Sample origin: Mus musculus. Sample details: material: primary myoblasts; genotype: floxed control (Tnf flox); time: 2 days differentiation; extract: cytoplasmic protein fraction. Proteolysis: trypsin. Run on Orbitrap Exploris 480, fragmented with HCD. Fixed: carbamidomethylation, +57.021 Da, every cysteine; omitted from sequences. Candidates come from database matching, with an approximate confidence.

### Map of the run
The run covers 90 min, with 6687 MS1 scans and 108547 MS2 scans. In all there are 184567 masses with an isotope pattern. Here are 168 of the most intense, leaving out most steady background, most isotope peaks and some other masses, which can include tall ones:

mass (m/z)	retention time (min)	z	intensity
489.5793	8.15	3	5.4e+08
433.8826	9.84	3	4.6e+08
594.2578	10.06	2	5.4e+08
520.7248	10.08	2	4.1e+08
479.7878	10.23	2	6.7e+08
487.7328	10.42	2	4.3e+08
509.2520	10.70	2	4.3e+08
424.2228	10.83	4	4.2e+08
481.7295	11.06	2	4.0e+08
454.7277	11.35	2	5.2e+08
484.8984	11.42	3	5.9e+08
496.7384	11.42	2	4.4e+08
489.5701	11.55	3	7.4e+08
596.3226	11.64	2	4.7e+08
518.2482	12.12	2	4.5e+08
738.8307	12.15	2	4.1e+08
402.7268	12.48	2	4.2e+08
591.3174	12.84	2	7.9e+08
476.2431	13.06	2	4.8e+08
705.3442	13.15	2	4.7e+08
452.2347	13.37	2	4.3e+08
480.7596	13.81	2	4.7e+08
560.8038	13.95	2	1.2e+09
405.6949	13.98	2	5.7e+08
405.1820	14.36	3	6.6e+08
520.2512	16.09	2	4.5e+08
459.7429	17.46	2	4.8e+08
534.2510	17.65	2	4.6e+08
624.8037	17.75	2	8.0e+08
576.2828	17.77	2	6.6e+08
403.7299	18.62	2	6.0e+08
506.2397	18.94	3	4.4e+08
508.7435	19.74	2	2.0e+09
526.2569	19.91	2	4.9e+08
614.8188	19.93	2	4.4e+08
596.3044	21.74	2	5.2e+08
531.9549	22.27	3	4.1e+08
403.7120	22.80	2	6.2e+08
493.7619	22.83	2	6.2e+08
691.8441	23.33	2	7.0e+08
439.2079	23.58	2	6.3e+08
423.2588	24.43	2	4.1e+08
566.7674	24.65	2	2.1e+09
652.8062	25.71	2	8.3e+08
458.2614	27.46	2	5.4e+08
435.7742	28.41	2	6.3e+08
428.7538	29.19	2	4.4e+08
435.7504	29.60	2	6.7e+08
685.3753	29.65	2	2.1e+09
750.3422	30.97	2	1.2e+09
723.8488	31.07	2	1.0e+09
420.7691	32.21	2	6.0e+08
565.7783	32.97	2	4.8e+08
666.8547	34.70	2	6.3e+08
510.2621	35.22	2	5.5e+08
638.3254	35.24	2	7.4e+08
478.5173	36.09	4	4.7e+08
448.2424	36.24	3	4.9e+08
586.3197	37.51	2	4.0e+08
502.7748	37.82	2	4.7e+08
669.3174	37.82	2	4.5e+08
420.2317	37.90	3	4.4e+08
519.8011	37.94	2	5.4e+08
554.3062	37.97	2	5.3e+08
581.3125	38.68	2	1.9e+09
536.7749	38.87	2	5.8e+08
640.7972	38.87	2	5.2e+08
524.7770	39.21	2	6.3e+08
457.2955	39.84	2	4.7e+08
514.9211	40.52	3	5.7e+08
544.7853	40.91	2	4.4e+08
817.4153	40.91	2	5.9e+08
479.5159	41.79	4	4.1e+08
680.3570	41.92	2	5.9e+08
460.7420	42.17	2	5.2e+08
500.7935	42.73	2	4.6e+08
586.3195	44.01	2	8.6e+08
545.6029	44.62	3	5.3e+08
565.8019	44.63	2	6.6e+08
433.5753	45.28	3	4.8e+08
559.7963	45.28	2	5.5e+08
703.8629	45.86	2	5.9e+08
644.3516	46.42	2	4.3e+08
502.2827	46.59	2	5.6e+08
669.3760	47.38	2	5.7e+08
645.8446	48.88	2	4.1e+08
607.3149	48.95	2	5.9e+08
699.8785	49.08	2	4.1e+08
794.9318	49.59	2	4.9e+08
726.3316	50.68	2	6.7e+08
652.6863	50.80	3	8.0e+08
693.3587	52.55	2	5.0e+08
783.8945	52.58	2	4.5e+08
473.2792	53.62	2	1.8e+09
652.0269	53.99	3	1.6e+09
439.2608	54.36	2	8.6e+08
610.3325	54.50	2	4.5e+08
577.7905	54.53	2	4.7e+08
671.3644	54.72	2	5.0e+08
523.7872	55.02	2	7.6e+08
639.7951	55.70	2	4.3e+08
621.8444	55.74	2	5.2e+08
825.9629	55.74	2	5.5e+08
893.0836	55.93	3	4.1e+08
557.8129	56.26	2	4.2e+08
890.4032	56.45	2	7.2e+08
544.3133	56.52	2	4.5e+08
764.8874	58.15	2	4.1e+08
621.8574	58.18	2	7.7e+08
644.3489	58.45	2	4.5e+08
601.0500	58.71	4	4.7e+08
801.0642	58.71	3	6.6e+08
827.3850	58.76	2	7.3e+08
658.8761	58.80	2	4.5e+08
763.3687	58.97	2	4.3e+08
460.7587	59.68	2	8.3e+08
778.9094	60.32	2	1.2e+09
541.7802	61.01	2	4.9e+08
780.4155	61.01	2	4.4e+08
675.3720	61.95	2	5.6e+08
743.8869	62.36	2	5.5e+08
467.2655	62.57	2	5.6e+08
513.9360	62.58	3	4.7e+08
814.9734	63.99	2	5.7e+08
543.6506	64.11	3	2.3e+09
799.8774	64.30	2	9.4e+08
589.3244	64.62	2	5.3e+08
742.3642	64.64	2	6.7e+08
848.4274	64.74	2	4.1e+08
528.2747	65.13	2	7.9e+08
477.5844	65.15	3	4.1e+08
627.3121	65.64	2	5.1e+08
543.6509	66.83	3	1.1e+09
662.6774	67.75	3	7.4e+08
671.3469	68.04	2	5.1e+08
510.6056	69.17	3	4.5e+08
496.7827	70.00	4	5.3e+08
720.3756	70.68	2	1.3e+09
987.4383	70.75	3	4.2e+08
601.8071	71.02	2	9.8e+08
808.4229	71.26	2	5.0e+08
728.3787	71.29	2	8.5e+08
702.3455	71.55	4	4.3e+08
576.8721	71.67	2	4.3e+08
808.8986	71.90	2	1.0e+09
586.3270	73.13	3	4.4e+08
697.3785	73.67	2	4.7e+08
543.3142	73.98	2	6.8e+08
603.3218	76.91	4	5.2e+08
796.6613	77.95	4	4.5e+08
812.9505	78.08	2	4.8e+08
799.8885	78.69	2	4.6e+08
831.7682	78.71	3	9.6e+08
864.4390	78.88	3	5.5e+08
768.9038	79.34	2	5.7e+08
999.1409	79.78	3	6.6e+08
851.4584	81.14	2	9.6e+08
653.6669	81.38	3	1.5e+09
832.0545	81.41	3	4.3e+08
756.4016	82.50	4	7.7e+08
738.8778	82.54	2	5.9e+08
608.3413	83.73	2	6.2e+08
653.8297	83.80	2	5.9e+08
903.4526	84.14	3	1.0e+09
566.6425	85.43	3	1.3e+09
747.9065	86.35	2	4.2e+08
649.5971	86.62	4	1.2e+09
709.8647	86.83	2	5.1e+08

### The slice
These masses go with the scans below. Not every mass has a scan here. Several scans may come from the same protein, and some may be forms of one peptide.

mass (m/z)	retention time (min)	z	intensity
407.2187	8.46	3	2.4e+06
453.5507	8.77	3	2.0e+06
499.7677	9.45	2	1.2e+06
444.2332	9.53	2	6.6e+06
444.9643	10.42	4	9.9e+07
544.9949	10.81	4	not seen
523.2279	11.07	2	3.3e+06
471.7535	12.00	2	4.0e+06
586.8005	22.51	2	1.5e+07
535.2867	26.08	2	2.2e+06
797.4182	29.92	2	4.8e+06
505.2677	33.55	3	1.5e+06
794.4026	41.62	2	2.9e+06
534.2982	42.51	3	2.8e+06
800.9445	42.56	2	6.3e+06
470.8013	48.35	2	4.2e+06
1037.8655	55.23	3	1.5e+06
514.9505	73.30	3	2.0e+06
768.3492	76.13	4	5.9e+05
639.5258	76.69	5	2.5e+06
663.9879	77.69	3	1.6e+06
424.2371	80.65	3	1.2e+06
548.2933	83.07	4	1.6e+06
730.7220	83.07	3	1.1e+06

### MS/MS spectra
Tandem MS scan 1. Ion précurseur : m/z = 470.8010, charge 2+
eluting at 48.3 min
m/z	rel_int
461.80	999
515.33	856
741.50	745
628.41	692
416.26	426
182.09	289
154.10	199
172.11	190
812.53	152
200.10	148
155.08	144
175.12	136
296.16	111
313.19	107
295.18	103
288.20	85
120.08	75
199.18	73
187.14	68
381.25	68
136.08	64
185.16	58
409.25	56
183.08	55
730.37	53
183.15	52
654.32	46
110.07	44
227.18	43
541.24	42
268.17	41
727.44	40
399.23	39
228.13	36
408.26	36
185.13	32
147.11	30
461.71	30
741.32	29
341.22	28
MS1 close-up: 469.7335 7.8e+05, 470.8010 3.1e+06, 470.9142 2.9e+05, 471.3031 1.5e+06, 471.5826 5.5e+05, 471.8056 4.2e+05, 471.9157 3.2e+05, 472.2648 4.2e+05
Fragment assignments: y1 +R at 175.12; y2 +L at 288.20; y4 +QV at 515.33; y5 +L at 628.41; y6 +L at 741.50; y7 +A at 812.53; b2 +QA at 200.10; b3 +L at 313.19; b2-H2O at 182.09; b2-NH3 at 183.08; b3-H2O at 295.18; b3-NH3 at 296.16; b4-H2O at 408.26; b4-NH3 at 409.25; a2 at 172.11; p-H2O^2 at 461.80; AL internal at 185.13; LL-CO internal at 199.18; LL internal at 227.18; QV internal at 228.13; LQV internal at 341.22
Proposed peptide: QALLQVLR (75%); alternatively other (25%)

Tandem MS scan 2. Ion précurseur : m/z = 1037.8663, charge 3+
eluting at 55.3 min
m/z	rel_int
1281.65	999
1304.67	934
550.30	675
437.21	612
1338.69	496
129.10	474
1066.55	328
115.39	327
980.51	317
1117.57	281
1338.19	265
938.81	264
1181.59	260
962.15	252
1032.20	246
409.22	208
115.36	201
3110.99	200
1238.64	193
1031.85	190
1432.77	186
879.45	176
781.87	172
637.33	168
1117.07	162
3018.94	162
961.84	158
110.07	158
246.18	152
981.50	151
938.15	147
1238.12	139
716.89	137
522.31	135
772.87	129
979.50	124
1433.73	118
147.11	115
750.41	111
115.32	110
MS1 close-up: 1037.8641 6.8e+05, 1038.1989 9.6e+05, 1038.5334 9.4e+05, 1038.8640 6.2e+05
Fragment assignments: y1 +K at 147.11; y2 +V at 246.18; y9 at 979.50; y12 +PVE at 1304.67; y13 +K at 1432.77; y13^2 at 716.89; y20^2 at 1066.55; y21^2 +T at 1117.07; y22^2 +E at 1181.59; y23^2 +L at 1238.12; y24^2 +S at 1281.65; y25^2 +I at 1338.19; y26^3 +H at 938.15; b4 at 437.21; b5 +I at 550.30; b6 +S at 637.33; b7 +L at 750.41; b8 +E at 879.45; b9 +T at 980.51; b27^2 at 1433.73; y1-H2O at 129.10; b15-H2O^2 at 781.87; a4 at 409.22; a5 at 522.31; p-H2O^3 at 1031.85; p-NH3^3 at 1032.20; imm H at 110.07; y21^2 13C at 1117.57; y25^2 13C at 1338.69
Proposed peptide: VEAHISLETPEEGTSVKPVESPTYADVVK (90%)
Protein: AHNAK nucleoprotein 2 (Ahnak2, A0A7N9VR94)

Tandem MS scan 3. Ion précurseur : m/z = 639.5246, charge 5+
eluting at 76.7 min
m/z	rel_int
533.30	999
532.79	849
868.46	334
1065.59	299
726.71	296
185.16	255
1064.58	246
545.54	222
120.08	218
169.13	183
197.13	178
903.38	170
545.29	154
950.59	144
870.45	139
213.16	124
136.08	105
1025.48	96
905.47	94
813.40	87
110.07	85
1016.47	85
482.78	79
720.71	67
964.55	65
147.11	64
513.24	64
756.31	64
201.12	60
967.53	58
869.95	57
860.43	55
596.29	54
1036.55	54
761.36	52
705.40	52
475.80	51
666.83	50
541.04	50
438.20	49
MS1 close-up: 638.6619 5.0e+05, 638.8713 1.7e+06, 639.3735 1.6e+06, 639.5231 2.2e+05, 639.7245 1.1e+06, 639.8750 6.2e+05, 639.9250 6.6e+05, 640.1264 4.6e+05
Fragment assignments: y9 at 1025.48; y9^2 at 513.24; y12^2 +HGL at 666.83; y16^2 at 869.95; y17^2 +A at 905.47; y21^3 at 726.71; b5 at 596.29; b6 +C at 756.31; b7 +F at 903.38; b8 +L at 1016.47; b15^2 at 813.40; imm H at 110.07; imm F at 120.08
Proposed peptide: MDHLVCFLPGTLALGVHHGLPADHMDLAR (90%)
Protein: Endoplasmic reticulum mannosyl-oligosaccharide 1,2-alpha-mannosidase (Man1b1, A2AJ15)
Probable second peptide in the scan: VLPVYMNSLLK, charge 2, m/z 638.87; its peaks: y1 at 147.11; b2 at 213.16; y6 at 705.40; y7 at 868.46; y8 at 967.53; y9 at 1064.58

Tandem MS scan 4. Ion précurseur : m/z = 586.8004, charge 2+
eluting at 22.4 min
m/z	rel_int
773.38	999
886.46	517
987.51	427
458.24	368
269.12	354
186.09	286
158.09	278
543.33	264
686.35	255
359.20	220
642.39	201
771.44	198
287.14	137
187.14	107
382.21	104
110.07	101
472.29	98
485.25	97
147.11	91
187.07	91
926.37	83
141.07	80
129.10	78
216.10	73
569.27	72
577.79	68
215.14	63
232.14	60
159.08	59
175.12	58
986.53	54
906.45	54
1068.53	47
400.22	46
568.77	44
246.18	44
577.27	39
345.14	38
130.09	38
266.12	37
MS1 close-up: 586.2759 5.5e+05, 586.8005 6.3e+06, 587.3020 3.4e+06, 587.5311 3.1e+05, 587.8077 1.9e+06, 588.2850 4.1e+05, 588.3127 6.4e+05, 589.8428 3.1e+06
Fragment assignments: y1 +R at 175.12; y3 +PS at 359.20; y4 +L at 472.29; y5 +A at 543.33; y6 +V at 642.39; y7 +E at 771.44; y9 +SQ at 986.53; b2 +GE at 187.07; y1-NH3 at 158.09; y9-NH3^2 at 485.25; a2 at 159.08; p-H2O^2 at 577.79; ESQ internal at 345.14
Proposed peptide: GESQEVALPSR (99%)
Protein: AHNAK nucleoprotein 2 (Ahnak2, A0A7N9VR94)

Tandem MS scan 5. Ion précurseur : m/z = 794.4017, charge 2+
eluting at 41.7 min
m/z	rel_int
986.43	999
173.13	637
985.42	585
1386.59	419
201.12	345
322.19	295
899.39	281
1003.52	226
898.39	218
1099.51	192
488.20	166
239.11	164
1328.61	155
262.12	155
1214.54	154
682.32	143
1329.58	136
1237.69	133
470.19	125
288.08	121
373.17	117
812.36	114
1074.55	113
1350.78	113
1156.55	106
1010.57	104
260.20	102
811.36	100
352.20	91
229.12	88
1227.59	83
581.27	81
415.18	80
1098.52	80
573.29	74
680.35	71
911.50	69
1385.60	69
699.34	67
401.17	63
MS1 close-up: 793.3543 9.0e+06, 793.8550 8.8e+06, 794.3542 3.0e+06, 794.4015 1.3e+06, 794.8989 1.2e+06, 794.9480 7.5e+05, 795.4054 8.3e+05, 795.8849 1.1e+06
Fragment assignments: y2 +LK at 260.20; y9 at 1003.52; y10 +A at 1074.55; y13^2 +ADV at 680.35; b2 +VE at 229.12; b4 +AD at 415.18; b13 at 1328.61; a2 at 201.12
Proposed peptide: VEADVAPPQVQGDLK with a sodium ion in place of a proton (+21.982 Da); the site is not settled (40%); alternatively other (60%)
Protein: AHNAK nucleoprotein 2 (Ahnak2, A0A7N9VR94), if the peptide is right

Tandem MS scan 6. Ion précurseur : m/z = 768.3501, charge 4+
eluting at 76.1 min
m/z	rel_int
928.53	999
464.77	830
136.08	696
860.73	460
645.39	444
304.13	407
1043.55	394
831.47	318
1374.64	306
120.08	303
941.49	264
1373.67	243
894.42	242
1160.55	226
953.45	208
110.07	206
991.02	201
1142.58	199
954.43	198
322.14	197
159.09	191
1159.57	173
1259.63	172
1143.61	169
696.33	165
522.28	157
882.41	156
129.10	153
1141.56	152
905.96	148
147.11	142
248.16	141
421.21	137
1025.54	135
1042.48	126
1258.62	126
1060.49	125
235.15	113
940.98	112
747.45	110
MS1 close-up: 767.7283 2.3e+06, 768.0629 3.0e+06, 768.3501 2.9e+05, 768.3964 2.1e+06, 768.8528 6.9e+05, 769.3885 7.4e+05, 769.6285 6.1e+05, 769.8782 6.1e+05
Fragment assignments: y1 +K at 147.11; y22^3 at 860.73; y1-H2O at 129.10; imm H at 110.07; imm F at 120.08; imm Y at 136.08
Proposed peptide: EDFVPSNHFMPIHEYSEDVDSLTSFK (60%); alternatively other (40%)
Protein: Aftiphilin (Aftph, Q80WT5), if the peptide is right
Probable second peptide in the scan: ASYVAWGHSTVVDPWGQVLTK, charge 3, m/z 767.73; its peaks: y2 at 248.16; b3 at 322.14; b4 at 421.21; y6 at 645.39; y7 at 831.47; y8 at 928.53; y9 at 1043.55; b10 at 1060.49; b12 at 1258.62

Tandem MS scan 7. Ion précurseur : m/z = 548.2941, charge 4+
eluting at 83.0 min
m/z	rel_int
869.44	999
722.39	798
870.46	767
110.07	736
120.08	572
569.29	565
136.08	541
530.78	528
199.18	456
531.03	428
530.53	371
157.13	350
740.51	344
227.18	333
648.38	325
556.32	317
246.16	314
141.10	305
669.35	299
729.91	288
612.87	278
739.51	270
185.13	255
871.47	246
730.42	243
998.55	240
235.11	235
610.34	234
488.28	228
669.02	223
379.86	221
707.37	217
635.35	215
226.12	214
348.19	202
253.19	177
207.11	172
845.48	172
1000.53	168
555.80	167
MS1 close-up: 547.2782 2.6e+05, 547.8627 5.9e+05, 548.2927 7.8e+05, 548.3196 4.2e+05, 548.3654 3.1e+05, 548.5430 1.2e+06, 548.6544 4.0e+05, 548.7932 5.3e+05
Fragment assignments: y2 +AR at 246.16; y4 +LE at 488.28; y5 +F at 635.35; y6 +S at 722.39; y7 +F at 869.44; y18^4 at 530.53; a2 at 141.10; imm H at 110.07; imm F at 120.08; y18^4 13C at 530.78; y18^4 13C2 at 531.03
Proposed peptide: APQLGPHELQHIFSFLEAR (90%)
Protein: F-box and WD-40 domain protein 17 (Fbxw17, Q8CFE8)

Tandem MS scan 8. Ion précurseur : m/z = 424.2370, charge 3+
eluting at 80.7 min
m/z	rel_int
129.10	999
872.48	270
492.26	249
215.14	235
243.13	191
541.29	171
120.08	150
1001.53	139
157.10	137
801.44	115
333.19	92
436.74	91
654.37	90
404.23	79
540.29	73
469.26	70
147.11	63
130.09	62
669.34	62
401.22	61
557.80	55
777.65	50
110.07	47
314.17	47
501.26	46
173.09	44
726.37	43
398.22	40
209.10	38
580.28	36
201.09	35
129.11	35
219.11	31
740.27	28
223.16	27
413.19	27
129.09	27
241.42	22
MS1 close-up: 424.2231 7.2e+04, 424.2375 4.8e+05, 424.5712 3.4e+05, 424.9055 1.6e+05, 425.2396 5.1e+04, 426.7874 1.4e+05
Fragment assignments: y1 +K at 147.11; y2 +W at 333.19; y3 +A at 404.23; y4 +H at 541.29; y5 +L at 654.37; y6 +F at 801.44; y6^2 at 401.22; y7 +A at 872.48; y7^2 at 436.74; y8 +E at 1001.53; y8^2 at 501.26; y9^2 +I at 557.80; b2 +GV at 157.10; y1-NH3 at 130.09; y8-H2O^2 at 492.26; a2 at 129.10; EA-CO internal at 173.09; EA internal at 201.09; HA internal at 209.10; IE-CO internal at 215.14; AF internal at 219.11; IE internal at 243.13; IEA internal at 314.17; FLH internal at 398.22; AFLH internal at 469.26; imm H at 110.07; imm F at 120.08
Proposed peptide: GVIEAFLHAWK (99%)
Protein: Endoplasmic reticulum mannosyl-oligosaccharide 1,2-alpha-mannosidase (Man1b1, A2AJ15)

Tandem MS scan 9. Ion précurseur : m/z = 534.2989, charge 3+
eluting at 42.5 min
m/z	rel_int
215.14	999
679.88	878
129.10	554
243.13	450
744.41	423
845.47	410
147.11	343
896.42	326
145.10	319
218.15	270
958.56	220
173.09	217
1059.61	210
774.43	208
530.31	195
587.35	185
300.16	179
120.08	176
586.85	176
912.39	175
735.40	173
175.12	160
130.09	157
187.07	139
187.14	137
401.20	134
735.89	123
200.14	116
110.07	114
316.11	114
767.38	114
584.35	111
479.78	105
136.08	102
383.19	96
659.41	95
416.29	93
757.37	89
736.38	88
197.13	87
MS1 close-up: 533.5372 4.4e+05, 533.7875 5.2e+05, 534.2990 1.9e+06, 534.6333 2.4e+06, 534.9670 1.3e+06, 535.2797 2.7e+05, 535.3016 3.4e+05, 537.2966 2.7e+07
Fragment assignments: y1 +K at 147.11; y2 +A at 218.15; y4 +VV at 416.29; y6 +KD at 659.41; y7 +D at 774.43; y8 +A at 845.47; y9 +L at 958.56; y9^2 at 479.78; y10 +T at 1059.61; y10^2 at 530.31; y11^2 +L at 586.85; y13^2 +GE at 679.88; y14^2 +E at 744.41; b2 +LE at 243.13; b3 +G at 300.16; y1-H2O at 129.10; y1-NH3 at 130.09; y2-H2O at 200.14; y14-H2O^2 at 735.40; y14-NH3^2 at 735.89; a2 at 215.14; EG internal at 187.07; EGE internal at 316.11; GELT internal at 401.20; y11^2 13C at 587.35
Proposed peptide: LEGELTLADKDVVAK (99%)
Protein: AHNAK nucleoprotein 2 (Ahnak2, A0A7N9VR94)

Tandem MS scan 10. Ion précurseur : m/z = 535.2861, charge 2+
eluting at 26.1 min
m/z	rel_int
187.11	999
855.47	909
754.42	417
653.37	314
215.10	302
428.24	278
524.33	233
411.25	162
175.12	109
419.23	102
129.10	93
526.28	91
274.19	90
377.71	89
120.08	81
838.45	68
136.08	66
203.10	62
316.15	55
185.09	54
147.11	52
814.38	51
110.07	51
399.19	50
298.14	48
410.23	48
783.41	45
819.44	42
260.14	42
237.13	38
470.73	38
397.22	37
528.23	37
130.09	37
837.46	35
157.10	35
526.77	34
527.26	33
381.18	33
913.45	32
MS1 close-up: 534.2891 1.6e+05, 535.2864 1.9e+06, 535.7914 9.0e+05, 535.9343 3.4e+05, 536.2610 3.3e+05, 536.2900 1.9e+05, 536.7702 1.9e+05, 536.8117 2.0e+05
Fragment assignments: y1 +R at 175.12; y2 +V at 274.19; y3 +H at 411.25; y4 +L at 524.33; y5 +E at 653.37; y6 +T at 754.42; y6^2 at 377.71; y7 +T at 855.47; y7^2 at 428.24; b2 +DV at 215.10; b3 +T at 316.15; y7-H2O at 837.46; y7-H2O^2 at 419.23; b3-H2O at 298.14; b4-H2O at 399.19; b5-H2O at 528.23; a2 at 187.11; p-H2O^2 at 526.28; p-NH3^2 at 526.77; TT-H2O internal at 185.09; TT internal at 203.10; HV internal at 237.13; imm H at 110.07
Proposed peptide: DVTTELHVR (99%)
Protein: AHNAK nucleoprotein 2 (Ahnak2, A0A7N9VR94)

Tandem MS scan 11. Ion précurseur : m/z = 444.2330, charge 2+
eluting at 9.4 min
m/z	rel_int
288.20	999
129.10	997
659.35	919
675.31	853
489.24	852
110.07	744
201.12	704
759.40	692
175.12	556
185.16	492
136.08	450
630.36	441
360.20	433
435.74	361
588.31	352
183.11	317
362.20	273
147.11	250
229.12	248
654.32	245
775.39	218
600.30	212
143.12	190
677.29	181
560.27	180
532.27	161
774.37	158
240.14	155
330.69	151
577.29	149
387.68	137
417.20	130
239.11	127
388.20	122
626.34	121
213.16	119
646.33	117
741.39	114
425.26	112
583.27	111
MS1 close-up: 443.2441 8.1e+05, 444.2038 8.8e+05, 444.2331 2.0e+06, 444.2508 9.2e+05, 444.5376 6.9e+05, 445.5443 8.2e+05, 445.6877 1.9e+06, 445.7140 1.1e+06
Fragment assignments: y1 +R at 175.12; y3 +GQ at 360.20; y4 +E at 489.24; y5 +V at 588.31; y6 +A at 659.35; b2 +EV at 229.12; y7-NH3 at 741.39; a2 at 201.12
Proposed peptide: EVAVEGQR (99%)
Protein: AHNAK nucleoprotein 2 (Ahnak2, A0A7N9VR94)

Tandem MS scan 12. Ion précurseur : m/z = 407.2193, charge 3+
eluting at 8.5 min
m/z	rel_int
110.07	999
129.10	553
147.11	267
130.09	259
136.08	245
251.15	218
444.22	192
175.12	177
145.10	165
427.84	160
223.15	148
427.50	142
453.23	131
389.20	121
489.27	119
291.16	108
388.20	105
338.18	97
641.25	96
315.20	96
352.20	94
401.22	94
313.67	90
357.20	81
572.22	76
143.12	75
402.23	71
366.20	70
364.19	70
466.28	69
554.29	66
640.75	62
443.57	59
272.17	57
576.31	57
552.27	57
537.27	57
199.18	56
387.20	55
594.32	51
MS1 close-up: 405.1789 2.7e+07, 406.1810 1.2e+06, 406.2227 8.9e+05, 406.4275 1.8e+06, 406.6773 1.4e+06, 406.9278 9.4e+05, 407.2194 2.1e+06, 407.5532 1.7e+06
Fragment assignments: y1 +K at 147.11; y3 +PA at 315.20; y4 +S at 402.23; y5 +S at 489.27; y6^2 +H at 313.67; y7^2 +T at 364.19; b2 +HL at 251.15; b5 +LET at 594.32; b6^2 +H at 366.20; b8^2 +SS at 453.23; b10^2 +PA at 537.27; y1-H2O at 129.10; y1-NH3 at 130.09; b5-H2O at 576.31; b8-H2O^2 at 444.22; a2 at 223.15; p-H2O^3 at 401.22; imm H at 110.07
Proposed peptide: HLLETHSSPAK (99%)
Protein: Aftiphilin (Aftph, Q80WT5)

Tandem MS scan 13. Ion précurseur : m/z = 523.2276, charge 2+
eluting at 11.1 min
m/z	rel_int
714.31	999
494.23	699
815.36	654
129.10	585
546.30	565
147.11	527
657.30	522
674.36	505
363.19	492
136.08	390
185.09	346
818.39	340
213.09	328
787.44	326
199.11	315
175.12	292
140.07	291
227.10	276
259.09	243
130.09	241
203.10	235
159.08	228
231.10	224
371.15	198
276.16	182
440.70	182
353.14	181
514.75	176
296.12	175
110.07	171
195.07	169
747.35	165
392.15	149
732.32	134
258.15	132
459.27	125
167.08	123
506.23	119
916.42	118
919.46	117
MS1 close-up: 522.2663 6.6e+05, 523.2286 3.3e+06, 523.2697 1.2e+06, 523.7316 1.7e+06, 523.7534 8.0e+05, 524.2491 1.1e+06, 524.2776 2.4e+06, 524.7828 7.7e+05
Fragment assignments: y1 +K at 147.11; y2 +E at 276.16; y3 +S at 363.19; y4 +M at 494.23; y5 +Y at 657.30; y6 +G at 714.31; y7 +T at 815.36; y8 +T at 916.42; b2 +ET at 231.10; y1-H2O at 129.10; y1-NH3 at 130.09; y2-H2O at 258.15; b2-H2O at 213.09; b4-H2O at 371.15; a2 at 203.10; TG internal at 159.08; imm Y at 136.08
Proposed peptide: ETTGYMSEK (99%)
Protein: AHNAK nucleoprotein 2 (Ahnak2, A0A7N9VR94)

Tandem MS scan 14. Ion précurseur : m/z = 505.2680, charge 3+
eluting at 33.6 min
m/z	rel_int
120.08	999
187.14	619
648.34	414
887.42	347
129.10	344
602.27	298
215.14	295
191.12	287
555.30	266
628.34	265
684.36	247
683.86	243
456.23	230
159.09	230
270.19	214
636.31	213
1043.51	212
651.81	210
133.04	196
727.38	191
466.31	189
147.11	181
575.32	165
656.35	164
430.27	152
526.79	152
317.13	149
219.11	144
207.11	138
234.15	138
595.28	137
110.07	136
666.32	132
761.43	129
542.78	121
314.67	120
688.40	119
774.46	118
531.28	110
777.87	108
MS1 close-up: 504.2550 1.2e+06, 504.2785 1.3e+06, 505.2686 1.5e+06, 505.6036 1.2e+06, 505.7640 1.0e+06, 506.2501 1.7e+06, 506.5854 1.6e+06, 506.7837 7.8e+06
Fragment assignments: y1 +K at 147.11; y2 +S at 234.15; y4 +PV at 430.27; y9^2 at 526.79; y10^2 +G at 555.30; y11^2 +W at 648.34; y12^2 +A at 683.86; b2 +FA at 219.11; y1-H2O at 129.10; a2 at 191.12; imm H at 110.07; imm F at 120.08; imm W at 159.09; y12^2 13C at 684.36
Proposed peptide: FAWGHDELKPVSK (99%)
Protein: Endoplasmic reticulum mannosyl-oligosaccharide 1,2-alpha-mannosidase (Man1b1, A2AJ15)
Probable second peptide in the scan: TLVCGVCASLGSHR, charge 3, m/z 506.25; its peaks: b2 at 215.14; y4 at 456.23; y6 at 656.35; y7 at 727.38; y8 at 887.42; y10 at 1043.51

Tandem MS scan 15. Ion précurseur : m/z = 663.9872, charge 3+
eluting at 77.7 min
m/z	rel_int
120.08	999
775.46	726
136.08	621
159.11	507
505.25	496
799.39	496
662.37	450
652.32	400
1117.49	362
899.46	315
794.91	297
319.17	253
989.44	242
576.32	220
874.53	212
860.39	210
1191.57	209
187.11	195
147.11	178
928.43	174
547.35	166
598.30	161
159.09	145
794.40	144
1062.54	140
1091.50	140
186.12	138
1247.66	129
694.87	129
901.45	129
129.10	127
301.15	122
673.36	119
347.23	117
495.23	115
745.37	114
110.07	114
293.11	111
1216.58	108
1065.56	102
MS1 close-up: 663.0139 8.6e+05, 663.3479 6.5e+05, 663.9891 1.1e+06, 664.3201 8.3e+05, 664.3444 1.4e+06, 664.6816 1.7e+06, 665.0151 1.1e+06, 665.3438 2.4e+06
Fragment assignments: y3 +GSR at 319.17; y4 +W at 505.25; y5 +F at 652.32; y6 +F at 799.39; y7 +E at 928.43; y8 +Y at 1091.50; b5 at 576.32; b6 +P at 673.36; b8 +PE at 899.46; b9 +Y at 1062.54; b10 +E at 1191.57; EY internal at 293.11; imm H at 110.07; imm F at 120.08; imm Y at 136.08; imm W at 159.09
Proposed peptide: VPHIEPPEYEFFWGSR (99%)
Protein: Necdin (Ndn, P25233)
Probable second peptide in the scan: FVDHVFDEQVIDSLTVK, charge 3, m/z 664.34; its peaks: y1 at 147.11; y3 at 347.23; b5 at 598.30; y6 at 662.37; b6 at 745.37; y7 at 775.46; b7 at 860.39; y8 at 874.53; b9 at 1117.49

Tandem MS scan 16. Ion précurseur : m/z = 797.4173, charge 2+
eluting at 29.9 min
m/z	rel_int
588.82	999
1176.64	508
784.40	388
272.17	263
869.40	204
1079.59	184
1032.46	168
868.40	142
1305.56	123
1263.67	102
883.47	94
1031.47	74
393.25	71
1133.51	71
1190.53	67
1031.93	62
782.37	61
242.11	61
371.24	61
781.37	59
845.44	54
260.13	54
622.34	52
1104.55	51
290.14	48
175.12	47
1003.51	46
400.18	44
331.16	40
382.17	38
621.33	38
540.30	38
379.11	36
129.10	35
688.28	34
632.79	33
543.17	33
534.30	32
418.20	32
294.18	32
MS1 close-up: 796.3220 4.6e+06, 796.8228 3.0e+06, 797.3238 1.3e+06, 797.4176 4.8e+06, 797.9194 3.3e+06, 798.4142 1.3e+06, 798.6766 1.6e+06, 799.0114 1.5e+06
Fragment assignments: y1 +R at 175.12; y2 +P at 272.17; y7 at 784.40; y8 +V at 883.47; y10 +PV at 1079.59; y10^2 at 540.30; y11 +P at 1176.64; y11^2 at 588.82; y12 +S at 1263.67; b3 +TSA at 260.13; b4 +A at 331.16; b5 +S at 418.20; b3-H2O at 242.11; b5-H2O at 400.18; PPV internal at 294.18; PPVV internal at 393.25
Proposed peptide: TSAASPPVVPSAEQPR (99%)
Protein: Protein phosphatase inhibitor 2 (Ppp1r2, Q9DCL8)

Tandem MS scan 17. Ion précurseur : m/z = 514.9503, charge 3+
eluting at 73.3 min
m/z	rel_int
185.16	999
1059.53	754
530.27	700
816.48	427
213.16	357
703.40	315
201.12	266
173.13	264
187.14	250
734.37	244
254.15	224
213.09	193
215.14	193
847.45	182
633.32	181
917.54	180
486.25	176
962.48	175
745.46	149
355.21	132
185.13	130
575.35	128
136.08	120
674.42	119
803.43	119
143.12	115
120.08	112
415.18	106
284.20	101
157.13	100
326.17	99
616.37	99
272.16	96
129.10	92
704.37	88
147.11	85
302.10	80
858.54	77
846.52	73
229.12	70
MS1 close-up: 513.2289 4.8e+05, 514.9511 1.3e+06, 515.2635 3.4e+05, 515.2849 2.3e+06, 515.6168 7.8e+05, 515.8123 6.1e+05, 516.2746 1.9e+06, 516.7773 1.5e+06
Fragment assignments: y1 +K at 147.11; y3 +HA at 355.21; y4 +M at 486.25; y5 +F at 633.32; y6 +T at 734.37; y7 +L at 847.45; y8 +D at 962.48; y9 +P at 1059.53; y9^2 at 530.27; b2 +VI at 213.16; b3 +A at 284.20; y1-H2O at 129.10; y2-NH3 at 201.12; a2 at 185.16; PD internal at 213.09; DL internal at 229.12; IAS-H2O internal at 254.15; IAS internal at 272.16; LPD internal at 326.17; imm F at 120.08
Proposed peptide: VIASLPDLTFMHAK (99%)
Protein: Aftiphilin (Aftph, Q80WT5)
Probable second peptide in the scan: LTLSALLDGK, charge 2, m/z 515.81; its peaks: b2 at 215.14; y6 at 616.37; y7 at 703.40; y8 at 816.48; y9 at 917.54

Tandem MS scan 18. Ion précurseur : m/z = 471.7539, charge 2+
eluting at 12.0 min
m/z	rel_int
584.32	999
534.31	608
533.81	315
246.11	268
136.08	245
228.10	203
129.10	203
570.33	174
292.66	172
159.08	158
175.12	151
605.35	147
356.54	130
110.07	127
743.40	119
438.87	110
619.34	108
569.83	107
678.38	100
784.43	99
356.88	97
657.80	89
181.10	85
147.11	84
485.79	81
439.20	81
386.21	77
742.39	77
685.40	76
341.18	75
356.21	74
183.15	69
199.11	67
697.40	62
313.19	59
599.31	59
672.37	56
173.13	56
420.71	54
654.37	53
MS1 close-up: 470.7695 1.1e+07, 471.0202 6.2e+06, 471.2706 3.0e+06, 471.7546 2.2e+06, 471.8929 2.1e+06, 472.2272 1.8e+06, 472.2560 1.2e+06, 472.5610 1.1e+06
Fragment assignments: y1 +R at 175.12; y5 at 584.32; y5^2 at 292.66; y6 +L at 697.40; y7 +S at 784.43; b2 +TG at 159.08; b3 +S at 246.11; b3-H2O at 228.10; b4-H2O at 341.18
Proposed peptide: TGSLPSQPR (99%)
Protein: AHNAK nucleoprotein 2 (Ahnak2, A0A7N9VR94)

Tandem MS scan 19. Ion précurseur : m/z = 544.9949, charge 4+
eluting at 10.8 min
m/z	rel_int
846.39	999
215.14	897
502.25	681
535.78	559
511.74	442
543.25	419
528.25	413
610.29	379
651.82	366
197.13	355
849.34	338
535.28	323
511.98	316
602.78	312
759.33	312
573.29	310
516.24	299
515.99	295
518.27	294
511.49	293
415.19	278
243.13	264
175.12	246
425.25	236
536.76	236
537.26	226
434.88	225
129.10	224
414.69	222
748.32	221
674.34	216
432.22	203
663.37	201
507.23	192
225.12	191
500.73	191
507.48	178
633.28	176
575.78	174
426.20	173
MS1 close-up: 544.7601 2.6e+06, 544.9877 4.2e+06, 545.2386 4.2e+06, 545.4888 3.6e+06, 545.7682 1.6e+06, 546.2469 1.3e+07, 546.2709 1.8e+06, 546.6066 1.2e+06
Fragment assignments: y1 +R at 175.12; y10^2 at 602.78; b6 at 528.25
Proposed peptide: RGDAGALDGCPTQEDDTKDR (60%); alternatively other (40%)
Protein: AHNAK nucleoprotein 2 (Ahnak2, A0A7N9VR94), if the peptide is right

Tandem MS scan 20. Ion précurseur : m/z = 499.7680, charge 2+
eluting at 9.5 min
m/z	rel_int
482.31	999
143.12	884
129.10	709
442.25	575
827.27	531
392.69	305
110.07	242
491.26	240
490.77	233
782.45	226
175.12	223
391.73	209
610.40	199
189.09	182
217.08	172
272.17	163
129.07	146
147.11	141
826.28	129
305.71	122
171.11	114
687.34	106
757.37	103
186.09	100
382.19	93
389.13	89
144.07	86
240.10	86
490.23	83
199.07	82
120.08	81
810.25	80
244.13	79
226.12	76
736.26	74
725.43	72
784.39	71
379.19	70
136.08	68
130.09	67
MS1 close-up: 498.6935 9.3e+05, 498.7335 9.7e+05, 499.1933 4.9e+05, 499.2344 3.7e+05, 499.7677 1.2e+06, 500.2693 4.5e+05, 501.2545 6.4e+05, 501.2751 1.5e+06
Fragment assignments: y1 +R at 175.12; y2 +P at 272.17; y4 +PI at 482.31; y5 +K at 610.40; y5^2 at 305.71; y6 +D at 725.43; y7 +G at 782.45; y7^2 at 391.73; y8^2 +T at 442.25; b2 +DT at 217.08; b4 +GD at 389.13; b2-H2O at 199.07; a2 at 189.09; p-H2O^2 at 490.77; p-NH3^2 at 491.26; DK internal at 244.13
Proposed peptide: DTGDKPIPR (99%)
Protein: AHNAK nucleoprotein 2 (Ahnak2, A0A7N9VR94)

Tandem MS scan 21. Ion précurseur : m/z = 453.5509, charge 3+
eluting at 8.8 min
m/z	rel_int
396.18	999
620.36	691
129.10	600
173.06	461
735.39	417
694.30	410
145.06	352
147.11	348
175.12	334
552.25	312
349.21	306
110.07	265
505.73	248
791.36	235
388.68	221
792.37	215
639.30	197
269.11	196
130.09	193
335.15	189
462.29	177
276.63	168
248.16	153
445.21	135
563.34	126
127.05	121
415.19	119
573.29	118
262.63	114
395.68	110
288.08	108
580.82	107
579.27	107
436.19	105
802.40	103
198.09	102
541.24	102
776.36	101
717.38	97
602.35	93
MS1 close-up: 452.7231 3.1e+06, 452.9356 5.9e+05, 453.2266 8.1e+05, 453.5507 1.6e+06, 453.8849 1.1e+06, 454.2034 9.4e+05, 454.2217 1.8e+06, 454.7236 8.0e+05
Fragment assignments: y1 +K at 147.11; y6 at 694.30; b3 +REE at 415.19; b4 +H at 552.25; b4^2 at 276.63; b8^2 at 505.73; b9^2 +A at 541.24; y1-H2O at 129.10; y1-NH3 at 130.09; imm H at 110.07
Proposed peptide: REEHLSEEAMK (99%)
Protein: Aftiphilin (Aftph, Q80WT5)
Probable second peptide in the scan: DGDGTITTK, charge 2, m/z 454.22; its peaks: b2 at 173.06; y2 at 248.16; b3 at 288.08; y3 at 349.21; y4 at 462.29; y5 at 563.34; y6 at 620.36; y7 at 735.39

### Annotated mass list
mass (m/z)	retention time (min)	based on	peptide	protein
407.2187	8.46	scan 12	HLLETHSSPAK	Aftph
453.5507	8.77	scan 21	REEHLSEEAMK	Aftph
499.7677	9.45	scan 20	DTGDKPIPR	Ahnak2
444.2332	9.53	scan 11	EVAVEGQR	Ahnak2
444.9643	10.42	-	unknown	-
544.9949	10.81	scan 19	RGDAGALDGCPTQEDDTKDR (uncertain)	Ahnak2, if the peptide is right
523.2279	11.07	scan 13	ETTGYMSEK	Ahnak2
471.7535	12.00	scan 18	TGSLPSQPR	Ahnak2
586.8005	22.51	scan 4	GESQEVALPSR	Ahnak2
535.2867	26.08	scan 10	DVTTELHVR	Ahnak2
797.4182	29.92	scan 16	TSAASPPVVPSAEQPR	Ppp1r2
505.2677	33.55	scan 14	FAWGHDELKPVSK	Man1b1
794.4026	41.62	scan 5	VEADVAPPQVQGDLK and a sodium ion in place of a proton (+21.982 Da), position not fixed by the fragments (only a guess)	Ahnak2, if the peptide is right
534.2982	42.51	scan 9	LEGELTLADKDVVAK	Ahnak2
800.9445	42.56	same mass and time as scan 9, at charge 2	LEGELTLADKDVVAK	Ahnak2
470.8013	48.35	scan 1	QALLQVLR (uncertain)	-
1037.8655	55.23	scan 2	VEAHISLETPEEGTSVKPVESPTYADVVK	Ahnak2
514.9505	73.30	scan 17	VIASLPDLTFMHAK	Aftph
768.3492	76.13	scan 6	EDFVPSNHFMPIHEYSEDVDSLTSFK (uncertain)	Aftph, if the peptide is right
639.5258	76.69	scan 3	MDHLVCFLPGTLALGVHHGLPADHMDLAR	Man1b1
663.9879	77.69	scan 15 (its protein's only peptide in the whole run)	VPHIEPPEYEFFWGSR	Ndn (rests on one peptide)
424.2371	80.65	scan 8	GVIEAFLHAWK	Man1b1
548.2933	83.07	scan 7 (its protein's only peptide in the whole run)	APQLGPHELQHIFSFLEAR	Fbxw17 (rests on one peptide)
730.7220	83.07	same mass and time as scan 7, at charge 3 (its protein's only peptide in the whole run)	APQLGPHELQHIFSFLEAR	Fbxw17 (rests on one peptide)

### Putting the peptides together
- Scans 2, 4, 9, 10, 11, 13, 18 and 20: 8 peptides of AHNAK nucleoprotein 2 (Ahnak2, A0A7N9VR94). These scans cover residues 361-368, 373-381, 476-490, 2823-2831, 2976-3004, 3075-3083, 3200-3210 and 3489-3497 of its 3501 residues. Scans 5 and 19 may belong here too.
- Scans 3, 8 and 14: 3 peptides of Endoplasmic reticulum mannosyl-oligosaccharide 1,2-alpha-mannosidase (Man1b1, A2AJ15). These scans cover residues 211-221, 226-238 and 481-509 of its 658 residues.
- Scans 12, 17 and 21: 3 peptides of Aftiphilin (Aftph, Q80WT5). These scans cover residues 673-683 and 887-911 of its 931 residues. Scan 6 may belong here too.